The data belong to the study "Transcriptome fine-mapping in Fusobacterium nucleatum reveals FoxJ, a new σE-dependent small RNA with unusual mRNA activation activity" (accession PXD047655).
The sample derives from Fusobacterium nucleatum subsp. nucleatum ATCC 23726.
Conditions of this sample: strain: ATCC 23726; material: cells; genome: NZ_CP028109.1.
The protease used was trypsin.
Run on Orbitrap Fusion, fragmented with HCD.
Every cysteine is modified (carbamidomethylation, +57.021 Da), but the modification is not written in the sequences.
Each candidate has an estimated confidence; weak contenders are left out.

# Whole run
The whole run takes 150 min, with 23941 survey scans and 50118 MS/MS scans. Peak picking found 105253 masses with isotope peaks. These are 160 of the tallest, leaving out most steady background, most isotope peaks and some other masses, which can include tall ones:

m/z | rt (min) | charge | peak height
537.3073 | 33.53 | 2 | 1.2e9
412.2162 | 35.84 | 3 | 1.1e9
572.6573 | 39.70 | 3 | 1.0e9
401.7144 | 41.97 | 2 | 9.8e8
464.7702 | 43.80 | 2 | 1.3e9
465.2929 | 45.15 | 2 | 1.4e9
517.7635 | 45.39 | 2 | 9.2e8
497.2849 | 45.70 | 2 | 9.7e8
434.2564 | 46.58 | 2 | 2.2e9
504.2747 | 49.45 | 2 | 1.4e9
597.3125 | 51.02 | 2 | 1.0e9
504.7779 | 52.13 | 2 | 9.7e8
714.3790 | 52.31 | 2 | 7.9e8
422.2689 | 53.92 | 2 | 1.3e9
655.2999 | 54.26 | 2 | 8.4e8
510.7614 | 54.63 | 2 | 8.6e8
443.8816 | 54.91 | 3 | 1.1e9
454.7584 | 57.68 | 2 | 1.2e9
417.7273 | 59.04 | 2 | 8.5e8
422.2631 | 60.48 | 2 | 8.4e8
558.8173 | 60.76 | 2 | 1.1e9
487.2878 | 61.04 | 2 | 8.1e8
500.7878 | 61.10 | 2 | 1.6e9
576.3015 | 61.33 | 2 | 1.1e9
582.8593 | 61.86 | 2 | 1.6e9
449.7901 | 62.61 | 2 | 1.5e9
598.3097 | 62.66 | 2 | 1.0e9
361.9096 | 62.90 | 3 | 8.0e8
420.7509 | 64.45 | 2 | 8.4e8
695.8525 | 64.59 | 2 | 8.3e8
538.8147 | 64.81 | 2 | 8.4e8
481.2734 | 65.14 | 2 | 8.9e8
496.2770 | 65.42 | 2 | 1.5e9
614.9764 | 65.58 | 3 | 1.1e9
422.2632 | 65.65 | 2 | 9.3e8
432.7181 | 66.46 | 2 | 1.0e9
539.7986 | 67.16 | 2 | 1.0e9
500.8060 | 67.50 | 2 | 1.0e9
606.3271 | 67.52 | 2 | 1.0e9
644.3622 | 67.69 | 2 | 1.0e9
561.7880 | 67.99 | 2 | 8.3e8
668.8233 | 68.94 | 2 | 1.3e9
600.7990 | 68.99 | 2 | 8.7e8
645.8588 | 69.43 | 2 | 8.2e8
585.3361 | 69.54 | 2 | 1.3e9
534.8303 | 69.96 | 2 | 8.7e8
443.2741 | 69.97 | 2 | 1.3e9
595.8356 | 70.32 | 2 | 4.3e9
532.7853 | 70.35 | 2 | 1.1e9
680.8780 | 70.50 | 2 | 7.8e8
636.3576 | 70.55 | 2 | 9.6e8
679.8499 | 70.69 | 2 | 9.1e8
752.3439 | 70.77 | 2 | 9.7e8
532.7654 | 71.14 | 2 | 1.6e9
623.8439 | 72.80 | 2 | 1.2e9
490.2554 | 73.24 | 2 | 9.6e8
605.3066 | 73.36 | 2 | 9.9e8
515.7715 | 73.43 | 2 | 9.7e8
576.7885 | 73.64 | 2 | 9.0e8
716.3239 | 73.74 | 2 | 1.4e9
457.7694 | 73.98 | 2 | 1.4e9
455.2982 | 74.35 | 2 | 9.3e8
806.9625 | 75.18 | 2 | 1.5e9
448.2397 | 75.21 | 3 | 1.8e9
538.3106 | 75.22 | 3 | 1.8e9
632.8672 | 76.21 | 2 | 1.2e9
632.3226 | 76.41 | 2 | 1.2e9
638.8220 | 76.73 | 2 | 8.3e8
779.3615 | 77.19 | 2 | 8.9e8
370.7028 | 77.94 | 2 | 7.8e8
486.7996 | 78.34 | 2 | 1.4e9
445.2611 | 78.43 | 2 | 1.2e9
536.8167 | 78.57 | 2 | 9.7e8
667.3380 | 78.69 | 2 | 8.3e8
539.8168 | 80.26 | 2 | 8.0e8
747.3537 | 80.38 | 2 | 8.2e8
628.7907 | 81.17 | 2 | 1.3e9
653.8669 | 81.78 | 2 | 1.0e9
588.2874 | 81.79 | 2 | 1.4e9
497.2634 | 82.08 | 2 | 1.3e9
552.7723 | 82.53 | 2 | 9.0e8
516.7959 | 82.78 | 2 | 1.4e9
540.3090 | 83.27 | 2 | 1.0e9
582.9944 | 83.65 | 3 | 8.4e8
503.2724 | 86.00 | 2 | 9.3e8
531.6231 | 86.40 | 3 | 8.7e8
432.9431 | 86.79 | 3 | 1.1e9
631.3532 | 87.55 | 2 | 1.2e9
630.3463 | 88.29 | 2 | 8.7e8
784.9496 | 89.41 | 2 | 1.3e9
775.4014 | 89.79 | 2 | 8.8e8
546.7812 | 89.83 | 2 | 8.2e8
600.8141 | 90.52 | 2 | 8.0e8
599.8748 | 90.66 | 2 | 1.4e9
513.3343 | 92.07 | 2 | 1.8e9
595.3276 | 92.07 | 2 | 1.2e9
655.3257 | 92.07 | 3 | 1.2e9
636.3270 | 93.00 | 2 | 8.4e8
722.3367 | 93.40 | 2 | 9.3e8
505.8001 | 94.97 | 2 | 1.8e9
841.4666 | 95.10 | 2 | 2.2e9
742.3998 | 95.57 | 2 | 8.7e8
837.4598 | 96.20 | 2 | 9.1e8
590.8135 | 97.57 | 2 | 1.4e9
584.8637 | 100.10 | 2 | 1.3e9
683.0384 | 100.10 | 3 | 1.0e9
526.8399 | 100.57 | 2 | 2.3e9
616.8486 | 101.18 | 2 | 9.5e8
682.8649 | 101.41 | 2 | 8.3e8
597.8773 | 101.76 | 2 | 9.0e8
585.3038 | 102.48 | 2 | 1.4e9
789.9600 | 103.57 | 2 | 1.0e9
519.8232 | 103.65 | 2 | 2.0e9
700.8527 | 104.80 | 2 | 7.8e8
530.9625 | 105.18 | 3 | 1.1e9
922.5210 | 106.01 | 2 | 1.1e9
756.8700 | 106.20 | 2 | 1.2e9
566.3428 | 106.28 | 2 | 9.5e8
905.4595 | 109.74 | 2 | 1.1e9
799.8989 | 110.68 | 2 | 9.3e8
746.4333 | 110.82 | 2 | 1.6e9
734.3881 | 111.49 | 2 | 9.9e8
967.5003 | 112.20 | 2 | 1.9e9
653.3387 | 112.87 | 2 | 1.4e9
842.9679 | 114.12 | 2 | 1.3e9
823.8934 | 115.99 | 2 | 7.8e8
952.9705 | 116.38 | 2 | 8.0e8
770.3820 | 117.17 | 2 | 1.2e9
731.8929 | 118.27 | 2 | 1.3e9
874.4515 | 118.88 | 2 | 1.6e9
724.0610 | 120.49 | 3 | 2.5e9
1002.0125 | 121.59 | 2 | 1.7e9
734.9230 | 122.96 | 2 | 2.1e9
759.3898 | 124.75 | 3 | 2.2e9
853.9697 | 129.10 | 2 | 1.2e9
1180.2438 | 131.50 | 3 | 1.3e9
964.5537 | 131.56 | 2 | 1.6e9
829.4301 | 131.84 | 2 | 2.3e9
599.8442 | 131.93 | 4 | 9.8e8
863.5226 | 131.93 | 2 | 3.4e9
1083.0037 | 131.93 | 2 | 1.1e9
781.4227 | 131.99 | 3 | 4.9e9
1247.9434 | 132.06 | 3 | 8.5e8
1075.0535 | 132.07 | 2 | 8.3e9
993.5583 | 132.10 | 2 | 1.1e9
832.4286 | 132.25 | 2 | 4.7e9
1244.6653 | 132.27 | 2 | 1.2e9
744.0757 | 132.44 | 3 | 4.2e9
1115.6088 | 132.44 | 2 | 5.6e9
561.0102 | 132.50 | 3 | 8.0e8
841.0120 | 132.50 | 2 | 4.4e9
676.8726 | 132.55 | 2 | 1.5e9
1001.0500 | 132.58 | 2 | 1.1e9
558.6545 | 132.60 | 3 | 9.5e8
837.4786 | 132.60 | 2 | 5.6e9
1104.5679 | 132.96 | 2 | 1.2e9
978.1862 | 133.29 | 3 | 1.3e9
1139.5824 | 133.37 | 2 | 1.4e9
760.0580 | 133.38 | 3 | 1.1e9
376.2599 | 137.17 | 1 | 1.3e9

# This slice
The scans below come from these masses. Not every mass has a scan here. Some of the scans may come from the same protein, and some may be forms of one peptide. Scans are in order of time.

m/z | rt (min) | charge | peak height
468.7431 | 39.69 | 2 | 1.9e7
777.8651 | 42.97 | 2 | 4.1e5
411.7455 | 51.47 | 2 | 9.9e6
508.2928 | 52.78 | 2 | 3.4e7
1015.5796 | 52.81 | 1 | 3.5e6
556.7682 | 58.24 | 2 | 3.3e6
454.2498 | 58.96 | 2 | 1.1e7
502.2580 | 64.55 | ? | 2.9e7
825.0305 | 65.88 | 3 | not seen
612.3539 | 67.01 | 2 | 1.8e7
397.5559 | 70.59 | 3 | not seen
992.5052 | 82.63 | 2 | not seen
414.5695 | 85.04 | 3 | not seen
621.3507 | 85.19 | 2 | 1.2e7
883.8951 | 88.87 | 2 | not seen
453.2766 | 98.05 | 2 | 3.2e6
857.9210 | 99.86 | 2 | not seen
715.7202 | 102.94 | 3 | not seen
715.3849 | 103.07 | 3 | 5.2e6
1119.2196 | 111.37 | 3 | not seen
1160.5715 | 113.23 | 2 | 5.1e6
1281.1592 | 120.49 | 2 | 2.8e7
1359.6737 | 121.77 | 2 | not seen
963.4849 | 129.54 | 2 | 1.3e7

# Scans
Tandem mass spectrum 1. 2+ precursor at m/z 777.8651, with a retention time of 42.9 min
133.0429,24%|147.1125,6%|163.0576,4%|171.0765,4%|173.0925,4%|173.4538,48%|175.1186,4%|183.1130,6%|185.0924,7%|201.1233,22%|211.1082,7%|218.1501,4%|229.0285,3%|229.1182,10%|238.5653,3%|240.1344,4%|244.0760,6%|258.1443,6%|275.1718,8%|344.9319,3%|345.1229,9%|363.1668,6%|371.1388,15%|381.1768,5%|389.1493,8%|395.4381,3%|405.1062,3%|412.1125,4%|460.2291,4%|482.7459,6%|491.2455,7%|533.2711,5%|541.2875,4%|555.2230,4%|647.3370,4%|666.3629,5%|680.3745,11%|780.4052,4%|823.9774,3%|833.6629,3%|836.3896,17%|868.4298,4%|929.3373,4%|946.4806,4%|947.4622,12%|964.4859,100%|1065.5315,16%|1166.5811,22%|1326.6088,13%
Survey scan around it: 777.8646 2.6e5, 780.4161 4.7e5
Peptide candidates:
  EVCTTPSNFRSEK [99%]
Source protein: a variant or close relative of Carbamoyl phosphate synthase small chain (carA, Q8RG87)
Peak annotations:
133.0429  immonium C(cam)
147.1125  y1+
185.0924  int. PS
201.1233  a2+
211.1082  b2-H2O+
229.1182  b2+
258.1443  y2-H2O+
371.1388  b3-H2O+
389.1493  b3+
482.7459  y8++
533.2711  y9++
666.3629  y5+
780.4052  y6+
946.4806  y8-H2O+
947.4622  y8-NH3+
964.4859  y8+
1065.5315  y9+
1166.5811  y10+
1326.6088  y11+

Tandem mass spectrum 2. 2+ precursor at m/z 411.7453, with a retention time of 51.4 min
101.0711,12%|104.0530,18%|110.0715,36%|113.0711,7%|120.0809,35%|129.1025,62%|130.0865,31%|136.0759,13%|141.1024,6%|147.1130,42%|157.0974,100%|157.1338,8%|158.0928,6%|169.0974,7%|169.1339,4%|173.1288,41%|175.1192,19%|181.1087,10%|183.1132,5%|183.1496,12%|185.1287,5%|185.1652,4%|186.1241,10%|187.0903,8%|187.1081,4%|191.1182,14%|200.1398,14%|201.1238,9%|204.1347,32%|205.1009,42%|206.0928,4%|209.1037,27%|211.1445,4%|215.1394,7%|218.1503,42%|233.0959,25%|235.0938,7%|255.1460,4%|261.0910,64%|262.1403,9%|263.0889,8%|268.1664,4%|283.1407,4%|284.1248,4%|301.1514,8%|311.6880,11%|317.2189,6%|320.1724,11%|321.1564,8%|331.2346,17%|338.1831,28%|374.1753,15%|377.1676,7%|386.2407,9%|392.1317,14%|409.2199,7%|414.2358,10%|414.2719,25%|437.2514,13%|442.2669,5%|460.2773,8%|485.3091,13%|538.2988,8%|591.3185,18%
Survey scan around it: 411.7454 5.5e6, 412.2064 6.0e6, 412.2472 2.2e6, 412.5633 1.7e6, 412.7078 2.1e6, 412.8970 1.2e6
Peptide candidates: none found

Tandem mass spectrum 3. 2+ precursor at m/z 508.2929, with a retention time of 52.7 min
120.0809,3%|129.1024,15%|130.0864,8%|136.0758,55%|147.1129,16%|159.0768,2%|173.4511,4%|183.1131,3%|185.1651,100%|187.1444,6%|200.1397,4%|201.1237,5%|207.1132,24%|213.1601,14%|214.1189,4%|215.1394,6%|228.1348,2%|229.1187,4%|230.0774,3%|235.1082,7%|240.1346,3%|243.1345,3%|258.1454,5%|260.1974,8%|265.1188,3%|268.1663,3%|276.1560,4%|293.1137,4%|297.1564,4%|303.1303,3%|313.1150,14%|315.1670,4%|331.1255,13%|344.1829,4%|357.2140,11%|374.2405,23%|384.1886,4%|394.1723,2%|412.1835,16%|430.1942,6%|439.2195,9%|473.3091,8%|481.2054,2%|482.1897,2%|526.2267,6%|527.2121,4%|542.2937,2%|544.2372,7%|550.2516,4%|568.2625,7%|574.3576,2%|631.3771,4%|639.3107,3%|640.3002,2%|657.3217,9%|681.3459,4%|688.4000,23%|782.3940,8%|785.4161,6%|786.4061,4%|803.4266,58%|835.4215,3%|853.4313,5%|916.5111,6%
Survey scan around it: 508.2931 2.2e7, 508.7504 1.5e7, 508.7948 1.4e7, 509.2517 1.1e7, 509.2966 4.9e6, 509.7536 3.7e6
Peptide candidates:
  VLSNEGGVLK [90%]
Source protein: Bro-N domain-containing protein (DNF10_05610, A0A323TVG7)
Peak annotations:
129.1024  y1-H2O+
130.0864  y1-NH3+
147.1129  y1+
185.1651  a2+
213.1601  b2+
214.1189  int. GGV
260.1974  y2+
297.1564  int. LSN-H2O
313.1150  int. SNE-H2O
315.1670  int. LSN
331.1255  int. SNE
473.3091  y5+
639.3107  b7-H2O+
640.3002  b7-NH3+
657.3217  b7+
785.4161  y8-H2O+
786.4061  y8-NH3+
803.4266  y8+
916.5111  y9+

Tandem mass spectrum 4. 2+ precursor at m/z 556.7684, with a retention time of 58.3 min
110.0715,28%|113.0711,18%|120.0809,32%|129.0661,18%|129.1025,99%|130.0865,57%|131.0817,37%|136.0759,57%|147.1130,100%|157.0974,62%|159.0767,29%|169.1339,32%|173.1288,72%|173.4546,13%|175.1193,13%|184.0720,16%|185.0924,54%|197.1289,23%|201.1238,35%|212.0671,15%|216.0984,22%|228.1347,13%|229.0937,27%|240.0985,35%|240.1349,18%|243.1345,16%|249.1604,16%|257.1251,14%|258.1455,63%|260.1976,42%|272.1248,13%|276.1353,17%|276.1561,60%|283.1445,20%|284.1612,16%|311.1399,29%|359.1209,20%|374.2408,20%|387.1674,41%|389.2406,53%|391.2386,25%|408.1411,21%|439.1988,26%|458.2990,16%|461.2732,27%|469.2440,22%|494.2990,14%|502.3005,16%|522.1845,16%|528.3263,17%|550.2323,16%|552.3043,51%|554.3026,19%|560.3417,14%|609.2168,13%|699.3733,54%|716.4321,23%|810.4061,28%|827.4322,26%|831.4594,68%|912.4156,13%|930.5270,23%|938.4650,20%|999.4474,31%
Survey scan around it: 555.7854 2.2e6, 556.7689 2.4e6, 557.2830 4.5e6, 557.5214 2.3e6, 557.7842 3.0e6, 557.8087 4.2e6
Peptide candidates:
  ISNDEYMIK [40%]
  LSNDEYMLK [40%]
  LSNDEYMIK [15%]
Source protein: AAA-ATPase-like domain-containing protein (HMPREF0397_1923, D5RFD8)
Peak annotations, assuming the first:
129.1025  y1-H2O+
130.0865  y1-NH3+
136.0759  immonium Y
147.1130  y1+
173.1288  a2+
201.1238  b2+
260.1976  y2+
359.1209  int. NDE
391.2386  y3+
408.1411  int. DEY
522.1845  int. NDEY
554.3026  y4+
912.4156  y7+
999.4474  y8+
Likely also present: ASQQFYIEK/2 at m/z 557.28, with b2+ 159.0767, y2+ 276.1561, y3+ 389.2406, y4+ 552.3043, y5+ 699.3733, y6+ 827.4322

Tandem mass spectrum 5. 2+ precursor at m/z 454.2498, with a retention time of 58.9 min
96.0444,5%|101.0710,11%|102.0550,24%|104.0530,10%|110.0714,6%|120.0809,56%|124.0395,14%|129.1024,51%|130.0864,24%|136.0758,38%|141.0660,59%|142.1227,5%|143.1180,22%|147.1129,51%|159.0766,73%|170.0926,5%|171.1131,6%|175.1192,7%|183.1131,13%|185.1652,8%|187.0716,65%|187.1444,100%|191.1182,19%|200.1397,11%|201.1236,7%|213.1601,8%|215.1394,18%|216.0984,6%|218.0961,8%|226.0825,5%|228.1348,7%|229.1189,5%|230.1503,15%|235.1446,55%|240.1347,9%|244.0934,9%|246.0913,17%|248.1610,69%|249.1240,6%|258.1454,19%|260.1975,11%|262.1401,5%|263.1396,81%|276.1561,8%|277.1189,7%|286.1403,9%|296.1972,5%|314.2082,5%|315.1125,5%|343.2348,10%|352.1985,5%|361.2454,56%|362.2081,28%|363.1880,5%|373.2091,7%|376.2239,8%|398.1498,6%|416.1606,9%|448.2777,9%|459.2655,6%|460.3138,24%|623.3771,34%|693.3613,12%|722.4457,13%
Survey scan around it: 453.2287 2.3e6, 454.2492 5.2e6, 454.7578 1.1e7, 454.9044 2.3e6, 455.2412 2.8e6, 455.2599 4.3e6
Peptide candidates:
  TLNMSTLK [98%]
Source protein: AAA-ATPase-like domain-containing protein (HMPREF0397_1923, D5RFD8)
Peak annotations:
104.0530  immonium M
129.1024  y1-H2O+
130.0864  y1-NH3+
147.1129  y1+
187.1444  a2+
215.1394  b2+
260.1975  y2+
343.2348  y3-H2O+
361.2454  y3+
448.2777  y4+
693.3613  y6+
Likely also present: GEVYVLTK/2 at m/z 454.76, with b2+ 187.0716, y2+ 248.1610, b3+ 286.1403, y4+ 460.3138, y5+ 623.3771, y6+ 722.4457

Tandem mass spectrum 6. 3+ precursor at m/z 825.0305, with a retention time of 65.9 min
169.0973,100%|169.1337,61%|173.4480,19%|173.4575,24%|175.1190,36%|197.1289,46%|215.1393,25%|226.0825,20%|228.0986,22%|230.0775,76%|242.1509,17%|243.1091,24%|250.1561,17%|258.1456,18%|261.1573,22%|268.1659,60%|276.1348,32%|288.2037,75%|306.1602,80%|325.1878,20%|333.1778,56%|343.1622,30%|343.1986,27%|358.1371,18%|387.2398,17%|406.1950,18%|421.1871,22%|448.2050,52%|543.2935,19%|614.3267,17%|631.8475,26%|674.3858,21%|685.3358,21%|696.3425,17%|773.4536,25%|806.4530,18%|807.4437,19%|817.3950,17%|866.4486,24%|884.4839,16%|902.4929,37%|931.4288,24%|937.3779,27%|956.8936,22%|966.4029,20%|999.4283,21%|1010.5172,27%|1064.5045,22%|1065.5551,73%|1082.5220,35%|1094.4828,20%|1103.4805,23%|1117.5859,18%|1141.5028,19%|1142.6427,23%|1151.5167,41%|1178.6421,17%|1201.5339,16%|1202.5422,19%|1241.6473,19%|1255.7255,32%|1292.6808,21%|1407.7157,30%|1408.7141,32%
Peptide candidates: unknown

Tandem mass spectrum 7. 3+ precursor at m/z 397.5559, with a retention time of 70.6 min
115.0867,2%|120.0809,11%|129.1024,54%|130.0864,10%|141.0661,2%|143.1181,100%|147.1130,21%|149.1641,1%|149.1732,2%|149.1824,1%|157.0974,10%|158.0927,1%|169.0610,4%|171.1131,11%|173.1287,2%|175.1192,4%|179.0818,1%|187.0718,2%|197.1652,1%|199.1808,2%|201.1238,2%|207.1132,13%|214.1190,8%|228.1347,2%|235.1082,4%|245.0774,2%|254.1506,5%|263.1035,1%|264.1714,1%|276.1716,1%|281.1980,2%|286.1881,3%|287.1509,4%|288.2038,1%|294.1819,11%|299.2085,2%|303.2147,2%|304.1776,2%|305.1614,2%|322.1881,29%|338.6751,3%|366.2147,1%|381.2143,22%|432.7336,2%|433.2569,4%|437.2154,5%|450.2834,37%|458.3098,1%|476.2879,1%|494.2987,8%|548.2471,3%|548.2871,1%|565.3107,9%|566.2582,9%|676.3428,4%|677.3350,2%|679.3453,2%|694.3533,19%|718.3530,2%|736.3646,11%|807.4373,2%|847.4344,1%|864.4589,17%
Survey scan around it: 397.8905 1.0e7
Peptide candidates:
  GIGVGIEDFRK [99%]
Source protein: AAA-ATPase-like domain-containing protein (HMPREF0397_1923, D5RFD8)
Peak annotations:
120.0809  immonium F
129.1024  y1-H2O+
130.0864  y1-NH3+
143.1181  a2+
147.1130  y1+
157.0974  int. GV
171.1131  b2+
214.1190  int. GVG
228.1347  b3+
235.1082  int. DF-CO
245.0774  int. ED
263.1035  int. DF
286.1881  y2-NH3+
303.2147  y2+
304.1776  int. FR
338.6751  y5-H2O++
366.2147  b5-H2O+
432.7336  y7++
433.2569  y3-NH3+
450.2834  y3+
548.2471  int. EDFR
548.2871  y4-NH3+
565.3107  y4+
676.3428  y5-H2O+
694.3533  y5+
807.4373  y6+
847.4344  y7-NH3+
864.4589  y7+

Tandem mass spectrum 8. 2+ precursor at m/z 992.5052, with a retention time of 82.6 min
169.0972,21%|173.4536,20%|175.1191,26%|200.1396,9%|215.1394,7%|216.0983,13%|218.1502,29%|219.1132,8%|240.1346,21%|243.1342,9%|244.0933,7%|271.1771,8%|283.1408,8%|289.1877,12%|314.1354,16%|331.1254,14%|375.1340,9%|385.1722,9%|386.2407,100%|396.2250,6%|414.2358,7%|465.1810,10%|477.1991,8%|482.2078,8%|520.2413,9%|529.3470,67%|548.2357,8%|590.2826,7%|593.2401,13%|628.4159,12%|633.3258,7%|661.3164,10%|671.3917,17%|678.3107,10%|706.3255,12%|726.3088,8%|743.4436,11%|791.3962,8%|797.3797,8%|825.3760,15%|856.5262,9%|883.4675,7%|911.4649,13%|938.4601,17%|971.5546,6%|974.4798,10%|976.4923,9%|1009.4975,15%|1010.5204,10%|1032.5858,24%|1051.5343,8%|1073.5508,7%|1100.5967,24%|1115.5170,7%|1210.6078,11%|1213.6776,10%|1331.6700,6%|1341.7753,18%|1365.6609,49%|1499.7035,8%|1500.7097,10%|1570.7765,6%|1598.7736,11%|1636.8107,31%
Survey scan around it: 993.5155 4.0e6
Peptide candidates:
  APTDYLLHVDSETGVPAAK [99%]
Source protein: 34 kDa membrane antigen (HMPREF0397_0432, D5RB47)
Peak annotations:
169.0972  b2+
200.1396  y2-H2O+
218.1502  y2+
240.1346  int. PAA
271.1771  y3-H2O+
289.1877  y3+
314.1354  int. PTD
385.1722  b4+
386.2407  y4+
477.1991  int. PTDY
520.2413  a5+
548.2357  b5+
590.2826  int. PTDYL
633.3258  a6+
661.3164  b6+
883.4675  a8+
911.4649  b8+
974.4798  y10+
1073.5508  y11+
1210.6078  y12+
1499.7035  b14+
1500.7097  b14+ isotope
1570.7765  a15+
1598.7736  b15+

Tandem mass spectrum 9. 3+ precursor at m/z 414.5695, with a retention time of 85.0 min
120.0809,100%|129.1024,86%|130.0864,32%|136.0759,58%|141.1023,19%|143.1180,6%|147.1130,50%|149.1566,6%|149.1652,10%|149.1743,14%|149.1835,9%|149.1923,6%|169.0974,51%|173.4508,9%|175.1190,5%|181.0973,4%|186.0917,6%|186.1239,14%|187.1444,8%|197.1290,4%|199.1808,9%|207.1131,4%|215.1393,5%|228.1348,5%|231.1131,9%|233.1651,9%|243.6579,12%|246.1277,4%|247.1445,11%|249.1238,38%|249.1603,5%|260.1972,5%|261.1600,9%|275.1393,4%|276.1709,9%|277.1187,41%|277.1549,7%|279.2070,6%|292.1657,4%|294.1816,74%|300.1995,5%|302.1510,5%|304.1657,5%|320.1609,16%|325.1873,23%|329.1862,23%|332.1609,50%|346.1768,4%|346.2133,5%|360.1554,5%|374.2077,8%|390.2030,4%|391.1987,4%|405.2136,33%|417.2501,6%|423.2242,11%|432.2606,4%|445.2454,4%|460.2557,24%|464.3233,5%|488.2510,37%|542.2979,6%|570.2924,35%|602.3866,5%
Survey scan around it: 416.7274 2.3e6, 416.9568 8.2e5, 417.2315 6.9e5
Peptide candidates:
  VKPAYIFEFK [90%]
Source protein: AAA-ATPase-like domain-containing protein (HMPREF0397_1923, D5RFD8)
Peak annotations:
120.0809  immonium F
129.1024  y1-H2O+
130.0864  y1-NH3+
136.0759  immonium Y
147.1130  y1+
276.1709  y2-H2O+
277.1549  y2-NH3+
294.1816  y2+
332.1609  int. PAY
390.2030  int. IFE
405.2136  y3-H2O+
423.2242  y3+
445.2454  int. PAYI
460.2557  int. KPAY
542.2979  b5-NH3+
570.2924  y4+

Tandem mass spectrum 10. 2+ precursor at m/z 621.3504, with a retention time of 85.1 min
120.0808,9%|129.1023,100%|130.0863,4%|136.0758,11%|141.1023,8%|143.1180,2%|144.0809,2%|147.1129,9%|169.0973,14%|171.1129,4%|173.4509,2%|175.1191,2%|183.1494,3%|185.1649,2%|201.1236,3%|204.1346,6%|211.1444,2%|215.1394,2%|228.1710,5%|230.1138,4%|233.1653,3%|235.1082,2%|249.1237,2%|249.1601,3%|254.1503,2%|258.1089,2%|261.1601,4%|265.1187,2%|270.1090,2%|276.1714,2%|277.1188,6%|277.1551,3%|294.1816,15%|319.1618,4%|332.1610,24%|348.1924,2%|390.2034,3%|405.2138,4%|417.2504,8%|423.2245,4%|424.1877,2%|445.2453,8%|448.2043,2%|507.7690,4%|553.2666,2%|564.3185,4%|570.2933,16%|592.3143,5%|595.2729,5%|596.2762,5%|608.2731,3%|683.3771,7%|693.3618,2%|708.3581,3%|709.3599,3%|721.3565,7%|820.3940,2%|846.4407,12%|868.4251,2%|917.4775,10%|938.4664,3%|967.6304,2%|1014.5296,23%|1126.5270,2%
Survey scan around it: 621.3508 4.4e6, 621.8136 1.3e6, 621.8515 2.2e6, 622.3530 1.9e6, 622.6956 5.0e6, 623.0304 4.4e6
The same neutral mass as scan 9, in a different charge state and at about the same time. The peaks in common include that scan's y1+, y2+, y3+ and y4+.
Peptide candidates:
  VKPAYIFEFK [99%]
Source protein: AAA-ATPase-like domain-containing protein (HMPREF0397_1923, D5RFD8)
Peak annotations:
120.0808  immonium F
129.1023  y1-H2O+
130.0863  y1-NH3+
136.0758  immonium Y
147.1129  y1+
211.1444  b2-NH3+
228.1710  b2+
276.1714  y2-H2O+
277.1551  y2-NH3+
294.1816  y2+
332.1610  int. PAY
348.1924  int. AYI
390.2034  int. IFE
405.2138  y3-H2O+
423.2245  y3+
424.1877  int. FEF
445.2453  int. PAYI
507.7690  y8++
553.2666  y4-NH3+
570.2933  y4+
592.3143  int. PAYIF
683.3771  y5+
721.3565  int. PAYIFE
846.4407  y6+
917.4775  y7+
1014.5296  y8+

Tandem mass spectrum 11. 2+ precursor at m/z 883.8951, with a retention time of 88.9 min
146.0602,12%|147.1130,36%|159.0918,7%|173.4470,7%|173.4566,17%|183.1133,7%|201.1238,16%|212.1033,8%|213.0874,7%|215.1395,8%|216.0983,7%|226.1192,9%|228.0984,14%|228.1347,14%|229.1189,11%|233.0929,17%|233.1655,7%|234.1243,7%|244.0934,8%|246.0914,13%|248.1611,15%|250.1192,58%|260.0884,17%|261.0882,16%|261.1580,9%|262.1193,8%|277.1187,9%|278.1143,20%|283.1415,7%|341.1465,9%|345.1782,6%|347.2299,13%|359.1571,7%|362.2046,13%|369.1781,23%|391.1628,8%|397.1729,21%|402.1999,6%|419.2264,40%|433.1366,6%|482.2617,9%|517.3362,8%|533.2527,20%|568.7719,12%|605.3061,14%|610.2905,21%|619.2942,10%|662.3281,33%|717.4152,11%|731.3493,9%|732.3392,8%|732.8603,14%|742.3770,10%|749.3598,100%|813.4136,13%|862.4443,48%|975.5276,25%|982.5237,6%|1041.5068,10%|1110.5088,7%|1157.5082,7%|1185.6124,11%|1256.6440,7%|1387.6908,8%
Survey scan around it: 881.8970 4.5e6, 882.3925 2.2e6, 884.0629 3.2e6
Peptide candidates: not identified

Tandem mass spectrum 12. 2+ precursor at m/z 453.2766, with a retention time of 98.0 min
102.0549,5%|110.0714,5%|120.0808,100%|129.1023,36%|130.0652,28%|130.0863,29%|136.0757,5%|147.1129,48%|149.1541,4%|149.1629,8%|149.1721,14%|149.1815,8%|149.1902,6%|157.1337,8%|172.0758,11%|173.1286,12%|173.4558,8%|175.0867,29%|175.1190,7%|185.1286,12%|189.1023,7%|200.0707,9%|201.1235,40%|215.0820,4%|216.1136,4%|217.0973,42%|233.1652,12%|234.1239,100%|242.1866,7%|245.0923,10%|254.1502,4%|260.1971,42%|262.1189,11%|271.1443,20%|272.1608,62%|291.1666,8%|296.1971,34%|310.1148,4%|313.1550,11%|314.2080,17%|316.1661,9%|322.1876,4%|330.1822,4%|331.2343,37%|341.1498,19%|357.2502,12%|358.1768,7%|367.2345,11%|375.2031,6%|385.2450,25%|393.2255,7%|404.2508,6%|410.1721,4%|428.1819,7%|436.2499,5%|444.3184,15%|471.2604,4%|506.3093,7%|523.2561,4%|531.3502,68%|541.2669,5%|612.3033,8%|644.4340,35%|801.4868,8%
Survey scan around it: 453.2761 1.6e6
Peptide candidates:
  NFLSLALK [99%]
Source protein: AAA-ATPase-like domain-containing protein (HMPREF0397_1923, D5RFD8)
Peak annotations:
120.0808  immonium F
129.1023  y1-H2O+
130.0863  y1-NH3+
147.1129  y1+
157.1337  int. LA-CO
173.1286  int. LS-CO
185.1286  int. LA
201.1235  int. LS
234.1239  a2+
242.1866  y2-H2O+
245.0923  b2-NH3+
254.1502  int. SLA-H2O
260.1971  y2+
262.1189  b2+
272.1608  int. SLA
314.2080  y3-NH3+
331.2343  y3+
358.1768  b3-NH3+
375.2031  b3+
385.2450  int. LSLA
444.3184  y4+
531.3502  y5+
644.4340  y6+

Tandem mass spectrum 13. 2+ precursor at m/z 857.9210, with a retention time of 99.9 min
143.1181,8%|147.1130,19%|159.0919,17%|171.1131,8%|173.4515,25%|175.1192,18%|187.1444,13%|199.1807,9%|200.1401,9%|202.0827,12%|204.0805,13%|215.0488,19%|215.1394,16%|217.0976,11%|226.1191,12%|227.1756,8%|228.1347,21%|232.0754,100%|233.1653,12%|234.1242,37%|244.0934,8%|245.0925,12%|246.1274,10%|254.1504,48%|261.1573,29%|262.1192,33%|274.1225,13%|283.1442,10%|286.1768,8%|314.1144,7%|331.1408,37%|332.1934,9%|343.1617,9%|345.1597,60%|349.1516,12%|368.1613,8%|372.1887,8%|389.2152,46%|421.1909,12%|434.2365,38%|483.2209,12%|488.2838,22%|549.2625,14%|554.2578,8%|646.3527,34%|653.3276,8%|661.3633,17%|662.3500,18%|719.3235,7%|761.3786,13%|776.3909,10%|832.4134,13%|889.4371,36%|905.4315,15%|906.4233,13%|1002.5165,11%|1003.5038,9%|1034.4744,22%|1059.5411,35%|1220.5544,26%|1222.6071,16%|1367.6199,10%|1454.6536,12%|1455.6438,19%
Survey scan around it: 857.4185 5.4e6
Peptide candidates: unidentified
Some peaks fit a peptide that may have been co-isolated: ACLFYGLGADGTVGANK/2 at m/z 857.42, with y1+ 147.1130, b2+ 232.0754, y2+ 261.1573, y3+ 332.1934, b3+ 345.1597, y4+ 389.2152, y5+ 488.2838, y7+ 646.3527, y8+ 761.3786, y9+ 832.4134, y10+ 889.4371, y11+ 1002.5165, y12+ 1059.5411, y13+ 1222.6071

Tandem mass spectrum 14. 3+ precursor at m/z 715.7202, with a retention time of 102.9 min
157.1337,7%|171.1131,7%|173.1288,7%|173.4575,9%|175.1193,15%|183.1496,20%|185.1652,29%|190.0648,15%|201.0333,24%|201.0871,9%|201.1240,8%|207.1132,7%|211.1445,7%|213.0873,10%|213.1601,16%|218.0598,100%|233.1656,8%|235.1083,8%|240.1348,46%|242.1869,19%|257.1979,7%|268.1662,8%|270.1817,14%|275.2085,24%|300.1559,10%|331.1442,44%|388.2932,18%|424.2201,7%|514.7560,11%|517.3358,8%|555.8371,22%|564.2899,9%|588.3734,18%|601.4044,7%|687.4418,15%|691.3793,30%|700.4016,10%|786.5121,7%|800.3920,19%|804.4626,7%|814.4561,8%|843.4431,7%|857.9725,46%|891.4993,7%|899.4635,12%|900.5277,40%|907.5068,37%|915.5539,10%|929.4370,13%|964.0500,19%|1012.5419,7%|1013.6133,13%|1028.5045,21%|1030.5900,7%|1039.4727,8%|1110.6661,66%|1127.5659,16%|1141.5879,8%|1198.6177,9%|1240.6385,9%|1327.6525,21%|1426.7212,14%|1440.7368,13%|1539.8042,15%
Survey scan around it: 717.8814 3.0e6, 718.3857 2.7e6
Peptide candidates:
  GCLVSIDRNVDEVVAELKK via the M+1 peak [99%]
Source protein: Carbamoyl phosphate synthase small chain (carA, Q8RG87)
Peak annotations:
190.0648  a2+
218.0598  b2+
257.1979  y2-H2O+
270.1817  int. VVA
275.2085  y2+
300.1559  int. VAE
331.1442  b3+
388.2932  y3+
517.3358  y4+
588.3734  y5+
687.4418  y6+
700.4016  y12++
786.5121  y7+
814.4561  y14++
857.9725  y15++
907.5068  y16++
915.5539  y8+
964.0500  y17++
1030.5900  y9+

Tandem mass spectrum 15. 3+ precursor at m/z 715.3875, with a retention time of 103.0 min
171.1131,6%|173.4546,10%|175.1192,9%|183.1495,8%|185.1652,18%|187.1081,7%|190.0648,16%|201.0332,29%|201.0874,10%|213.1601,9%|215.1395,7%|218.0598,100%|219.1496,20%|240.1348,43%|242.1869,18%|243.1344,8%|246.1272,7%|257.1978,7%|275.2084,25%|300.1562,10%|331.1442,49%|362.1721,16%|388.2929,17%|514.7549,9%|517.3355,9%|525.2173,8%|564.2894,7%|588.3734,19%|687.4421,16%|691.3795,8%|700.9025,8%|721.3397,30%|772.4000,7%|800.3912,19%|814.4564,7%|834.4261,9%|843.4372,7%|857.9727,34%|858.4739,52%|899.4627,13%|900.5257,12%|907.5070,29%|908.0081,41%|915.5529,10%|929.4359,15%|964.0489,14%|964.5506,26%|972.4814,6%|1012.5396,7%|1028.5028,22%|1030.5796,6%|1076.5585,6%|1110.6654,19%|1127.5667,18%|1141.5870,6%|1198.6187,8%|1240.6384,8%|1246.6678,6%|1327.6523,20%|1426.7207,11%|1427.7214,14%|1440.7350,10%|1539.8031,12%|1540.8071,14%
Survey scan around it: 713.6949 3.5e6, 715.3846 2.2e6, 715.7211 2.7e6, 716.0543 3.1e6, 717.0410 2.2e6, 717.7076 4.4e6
Peptide candidates:
  GCLVSIDRNVDEVVAELKK [99%]
Source protein: Carbamoyl phosphate synthase small chain (carA, Q8RG87)
Peak annotations:
190.0648  a2+
218.0598  b2+
257.1978  y2-H2O+
275.2084  y2+
300.1562  int. VAE
331.1442  b3+
388.2929  y3+
517.3355  y4+
588.3734  y5+
687.4421  y6+
814.4564  y14++
857.9727  y15++
858.4739  y15++ isotope
907.5070  y16++
908.0081  y16++ isotope
915.5529  y8+
964.0489  y17++
964.5506  y17++ isotope
1030.5796  y9+

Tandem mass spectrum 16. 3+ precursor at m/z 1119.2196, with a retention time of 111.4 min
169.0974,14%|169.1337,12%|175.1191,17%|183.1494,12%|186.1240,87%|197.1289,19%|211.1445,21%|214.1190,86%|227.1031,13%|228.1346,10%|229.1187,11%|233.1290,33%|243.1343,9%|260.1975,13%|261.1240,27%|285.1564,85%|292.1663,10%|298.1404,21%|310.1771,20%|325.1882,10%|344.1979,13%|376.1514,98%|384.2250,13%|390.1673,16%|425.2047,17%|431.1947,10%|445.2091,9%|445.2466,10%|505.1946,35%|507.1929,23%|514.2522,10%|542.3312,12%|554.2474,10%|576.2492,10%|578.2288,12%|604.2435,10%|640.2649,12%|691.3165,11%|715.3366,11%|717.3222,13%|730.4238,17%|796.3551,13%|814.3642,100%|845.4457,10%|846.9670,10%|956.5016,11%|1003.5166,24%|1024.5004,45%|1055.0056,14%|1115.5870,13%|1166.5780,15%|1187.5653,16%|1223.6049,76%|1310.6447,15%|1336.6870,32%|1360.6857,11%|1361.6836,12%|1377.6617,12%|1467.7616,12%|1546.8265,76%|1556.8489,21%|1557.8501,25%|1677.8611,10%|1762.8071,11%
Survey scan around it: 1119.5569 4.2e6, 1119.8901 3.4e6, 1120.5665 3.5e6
Peptide candidates: not identified

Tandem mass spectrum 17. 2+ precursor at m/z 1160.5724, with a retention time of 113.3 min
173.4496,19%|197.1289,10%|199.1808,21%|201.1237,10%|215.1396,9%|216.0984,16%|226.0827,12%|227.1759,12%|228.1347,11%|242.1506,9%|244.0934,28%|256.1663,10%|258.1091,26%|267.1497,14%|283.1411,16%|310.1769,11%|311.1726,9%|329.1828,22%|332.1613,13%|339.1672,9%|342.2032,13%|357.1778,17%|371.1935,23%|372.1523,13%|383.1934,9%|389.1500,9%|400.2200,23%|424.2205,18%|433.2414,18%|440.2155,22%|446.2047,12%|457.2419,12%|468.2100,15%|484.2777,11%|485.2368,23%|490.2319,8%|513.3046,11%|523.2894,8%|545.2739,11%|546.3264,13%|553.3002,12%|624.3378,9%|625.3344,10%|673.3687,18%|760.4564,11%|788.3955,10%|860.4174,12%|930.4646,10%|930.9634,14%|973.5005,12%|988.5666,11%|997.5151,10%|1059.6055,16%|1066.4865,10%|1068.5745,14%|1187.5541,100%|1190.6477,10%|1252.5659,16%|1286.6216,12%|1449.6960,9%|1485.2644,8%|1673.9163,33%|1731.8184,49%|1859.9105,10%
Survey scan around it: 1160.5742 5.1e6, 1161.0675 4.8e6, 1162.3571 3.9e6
Peptide candidates:
  KFGFGDGEDIWPAYLTVNYK [90%]
Source protein: 34 kDa membrane antigen (HMPREF0397_0432, D5RB47)
Peak annotations:
310.1769  y2+
424.2205  y3+
523.2894  y4+
624.3378  y5+
1066.4865  b10+
1068.5745  y9+
1252.5659  b11+

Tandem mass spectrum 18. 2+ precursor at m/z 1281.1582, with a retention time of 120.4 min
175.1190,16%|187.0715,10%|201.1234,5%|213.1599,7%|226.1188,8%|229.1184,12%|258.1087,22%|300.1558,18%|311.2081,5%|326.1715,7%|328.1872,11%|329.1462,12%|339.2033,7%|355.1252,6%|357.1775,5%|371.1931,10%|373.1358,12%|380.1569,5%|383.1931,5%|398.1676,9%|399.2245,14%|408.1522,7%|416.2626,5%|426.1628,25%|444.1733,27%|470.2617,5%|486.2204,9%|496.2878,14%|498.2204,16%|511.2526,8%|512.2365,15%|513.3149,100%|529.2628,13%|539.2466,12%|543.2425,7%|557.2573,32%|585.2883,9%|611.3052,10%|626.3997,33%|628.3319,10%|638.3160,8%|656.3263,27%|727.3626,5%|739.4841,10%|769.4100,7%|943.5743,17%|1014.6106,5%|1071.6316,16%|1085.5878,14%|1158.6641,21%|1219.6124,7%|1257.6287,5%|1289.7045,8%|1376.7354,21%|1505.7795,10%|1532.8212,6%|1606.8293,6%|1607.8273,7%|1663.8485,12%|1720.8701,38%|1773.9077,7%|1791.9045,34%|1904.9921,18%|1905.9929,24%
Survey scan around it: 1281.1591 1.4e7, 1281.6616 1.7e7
Peptide candidates: none found
Some peaks fit a peptide that may have been co-isolated: AGEADLVIAGGTESMSGAGFILPGAIR/2 at m/z 1280.66, with y1+ 175.1190, b3+ 258.1087, b4+ 329.1462, y4+ 416.2626, b5+ 444.1733, y5+ 513.3149, b6+ 557.2573, y6+ 626.3997, b7+ 656.3263, y7+ 739.4841, b8+ 769.4100, y9+ 943.5743, y10+ 1014.6106, y11+ 1071.6316, y12+ 1158.6641, y13+ 1289.7045, y14+ 1376.7354, y15+ 1505.7795, y16+ 1606.8293, y17+ 1663.8485, y18+ 1720.8701, y19+ 1791.9045, y20+ 1904.9921

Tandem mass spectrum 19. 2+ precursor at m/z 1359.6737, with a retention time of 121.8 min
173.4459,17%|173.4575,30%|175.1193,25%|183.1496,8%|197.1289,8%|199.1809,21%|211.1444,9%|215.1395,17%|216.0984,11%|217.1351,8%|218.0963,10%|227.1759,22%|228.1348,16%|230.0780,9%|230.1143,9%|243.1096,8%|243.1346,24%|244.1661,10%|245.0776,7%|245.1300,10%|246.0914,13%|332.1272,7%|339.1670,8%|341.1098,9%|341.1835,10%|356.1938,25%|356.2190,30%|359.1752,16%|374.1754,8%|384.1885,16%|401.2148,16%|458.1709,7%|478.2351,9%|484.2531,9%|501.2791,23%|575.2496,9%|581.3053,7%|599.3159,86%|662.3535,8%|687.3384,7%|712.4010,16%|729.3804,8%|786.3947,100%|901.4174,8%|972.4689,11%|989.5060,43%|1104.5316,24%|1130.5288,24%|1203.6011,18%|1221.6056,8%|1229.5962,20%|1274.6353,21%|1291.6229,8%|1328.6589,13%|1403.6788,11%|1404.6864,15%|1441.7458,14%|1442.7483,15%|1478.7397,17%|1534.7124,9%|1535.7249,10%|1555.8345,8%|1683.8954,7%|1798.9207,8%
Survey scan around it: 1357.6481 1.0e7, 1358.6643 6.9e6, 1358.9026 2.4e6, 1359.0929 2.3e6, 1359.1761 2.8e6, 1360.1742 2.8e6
Peptide candidates:
  LIGHSDFSITENIYTHKDTEELR [60%]
Source protein: Site-specific integrase (DNF10_01325, A0A323TZV0), if the peptide is right
Peak annotations:
175.1193  y1+
199.1809  a2+
227.1759  b2+
1291.6229  y10+
1404.6864  y11+

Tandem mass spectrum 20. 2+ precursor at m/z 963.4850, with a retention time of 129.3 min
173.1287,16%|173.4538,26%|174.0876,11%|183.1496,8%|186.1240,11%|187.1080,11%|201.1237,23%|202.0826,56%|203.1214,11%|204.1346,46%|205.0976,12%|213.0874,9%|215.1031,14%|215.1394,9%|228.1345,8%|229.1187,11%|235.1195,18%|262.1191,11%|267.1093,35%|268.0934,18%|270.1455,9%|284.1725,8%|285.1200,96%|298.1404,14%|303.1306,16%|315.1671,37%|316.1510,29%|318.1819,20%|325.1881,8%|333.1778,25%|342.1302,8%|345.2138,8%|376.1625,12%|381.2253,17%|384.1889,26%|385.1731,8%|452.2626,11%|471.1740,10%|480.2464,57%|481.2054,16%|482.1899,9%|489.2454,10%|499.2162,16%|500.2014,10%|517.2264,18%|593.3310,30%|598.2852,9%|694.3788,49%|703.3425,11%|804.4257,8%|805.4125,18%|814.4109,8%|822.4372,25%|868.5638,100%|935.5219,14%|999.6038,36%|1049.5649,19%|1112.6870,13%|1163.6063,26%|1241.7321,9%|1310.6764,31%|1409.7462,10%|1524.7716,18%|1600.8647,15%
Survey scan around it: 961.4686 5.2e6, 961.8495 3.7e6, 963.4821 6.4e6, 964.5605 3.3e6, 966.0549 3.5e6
Peptide candidates:
  NSTVDVFNNLQTLFEGK [99%]
Source protein: AAA-ATPase-like domain-containing protein (HMPREF0397_1923, D5RFD8)
Peak annotations:
173.1287  int. TV-CO
174.0876  a2+
186.1240  y2-H2O+
187.1080  y2-NH3+
201.1237  int. TV
202.0826  b2+
204.1346  y2+
215.1031  int. VD
215.1394  int. TL
228.1345  int. NL
262.1191  int. FN
285.1200  b3-H2O+
303.1306  b3+
315.1671  y3-H2O+
316.1510  y3-NH3+
333.1778  y3+
376.1625  int. FNN
384.1889  b4-H2O+
385.1731  b4-NH3+
480.2464  y4+
489.2454  int. FNNL
499.2162  b5-H2O+
500.2014  b5-NH3+
517.2264  b5+
593.3310  y5+
598.2852  b6-H2O+
694.3788  y6+
804.4257  y7-H2O+
805.4125  y7-NH3+
822.4372  y7+
935.5219  y8+
1049.5649  y9+
1163.6063  y10+
1310.6764  y11+
1409.7462  y12+
1524.7716  y13+

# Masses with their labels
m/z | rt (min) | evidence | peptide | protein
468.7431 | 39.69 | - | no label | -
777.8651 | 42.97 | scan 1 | EVCTTPSNFRSEK | a variant or close relative of carA
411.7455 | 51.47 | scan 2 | no label | -
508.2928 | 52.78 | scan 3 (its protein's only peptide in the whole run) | VLSNEGGVLK | Bro-N domain-containing protein (A0A323TVG7) (rests on one peptide)
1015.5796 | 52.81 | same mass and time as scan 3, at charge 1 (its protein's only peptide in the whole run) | VLSNEGGVLK | Bro-N domain-containing protein (A0A323TVG7) (rests on one peptide)
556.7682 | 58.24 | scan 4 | ISNDEYMIK (I or L uncertain) | AAA-ATPase-like domain-containing protein (D5RFD8)
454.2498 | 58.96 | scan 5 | TLNMSTLK | AAA-ATPase-like domain-containing protein (D5RFD8)
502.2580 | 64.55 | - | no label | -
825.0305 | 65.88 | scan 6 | no label | -
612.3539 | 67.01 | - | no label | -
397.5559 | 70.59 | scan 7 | GIGVGIEDFRK | AAA-ATPase-like domain-containing protein (D5RFD8)
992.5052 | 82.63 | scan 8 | APTDYLLHVDSETGVPAAK | 34 kDa membrane antigen (D5RB47)
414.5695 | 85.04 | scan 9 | VKPAYIFEFK | AAA-ATPase-like domain-containing protein (D5RFD8)
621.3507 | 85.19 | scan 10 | VKPAYIFEFK | AAA-ATPase-like domain-containing protein (D5RFD8)
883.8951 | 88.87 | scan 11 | no label | -
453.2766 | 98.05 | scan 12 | NFLSLALK | AAA-ATPase-like domain-containing protein (D5RFD8)
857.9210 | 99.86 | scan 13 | no label | -
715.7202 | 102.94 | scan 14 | GCLVSIDRNVDEVVAELKK via the M+1 peak | carA
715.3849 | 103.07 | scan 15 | GCLVSIDRNVDEVVAELKK | carA
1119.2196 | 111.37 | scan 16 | no label | -
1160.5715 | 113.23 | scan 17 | KFGFGDGEDIWPAYLTVNYK | 34 kDa membrane antigen (D5RB47)
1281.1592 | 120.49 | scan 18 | no label | -
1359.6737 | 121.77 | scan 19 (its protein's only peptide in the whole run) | LIGHSDFSITENIYTHKDTEELR (uncertain) | Site-specific integrase (A0A323TZV0), if the peptide is right (rests on one peptide)
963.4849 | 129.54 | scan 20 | NSTVDVFNNLQTLFEGK | AAA-ATPase-like domain-containing protein (D5RFD8)

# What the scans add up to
- Scans 1, 14 and 15: 2 peptides of Carbamoyl phosphate synthase small chain (carA, Q8RG87) or of its close relatives.
- Scans 4, 5, 7, 9, 10, 12 and 20: 6 peptides of AAA-ATPase-like domain-containing protein (HMPREF0397_1923, D5RFD8). These scans cover residues 31-41, 78-85, 225-232, 345-361, 398-406 and 507-516 of its 571 residues.
- Scans 8 and 17: 2 peptides of 34 kDa membrane antigen (HMPREF0397_0432, D5RB47). These scans cover residues 102-121 and 169-187 of its 217 residues.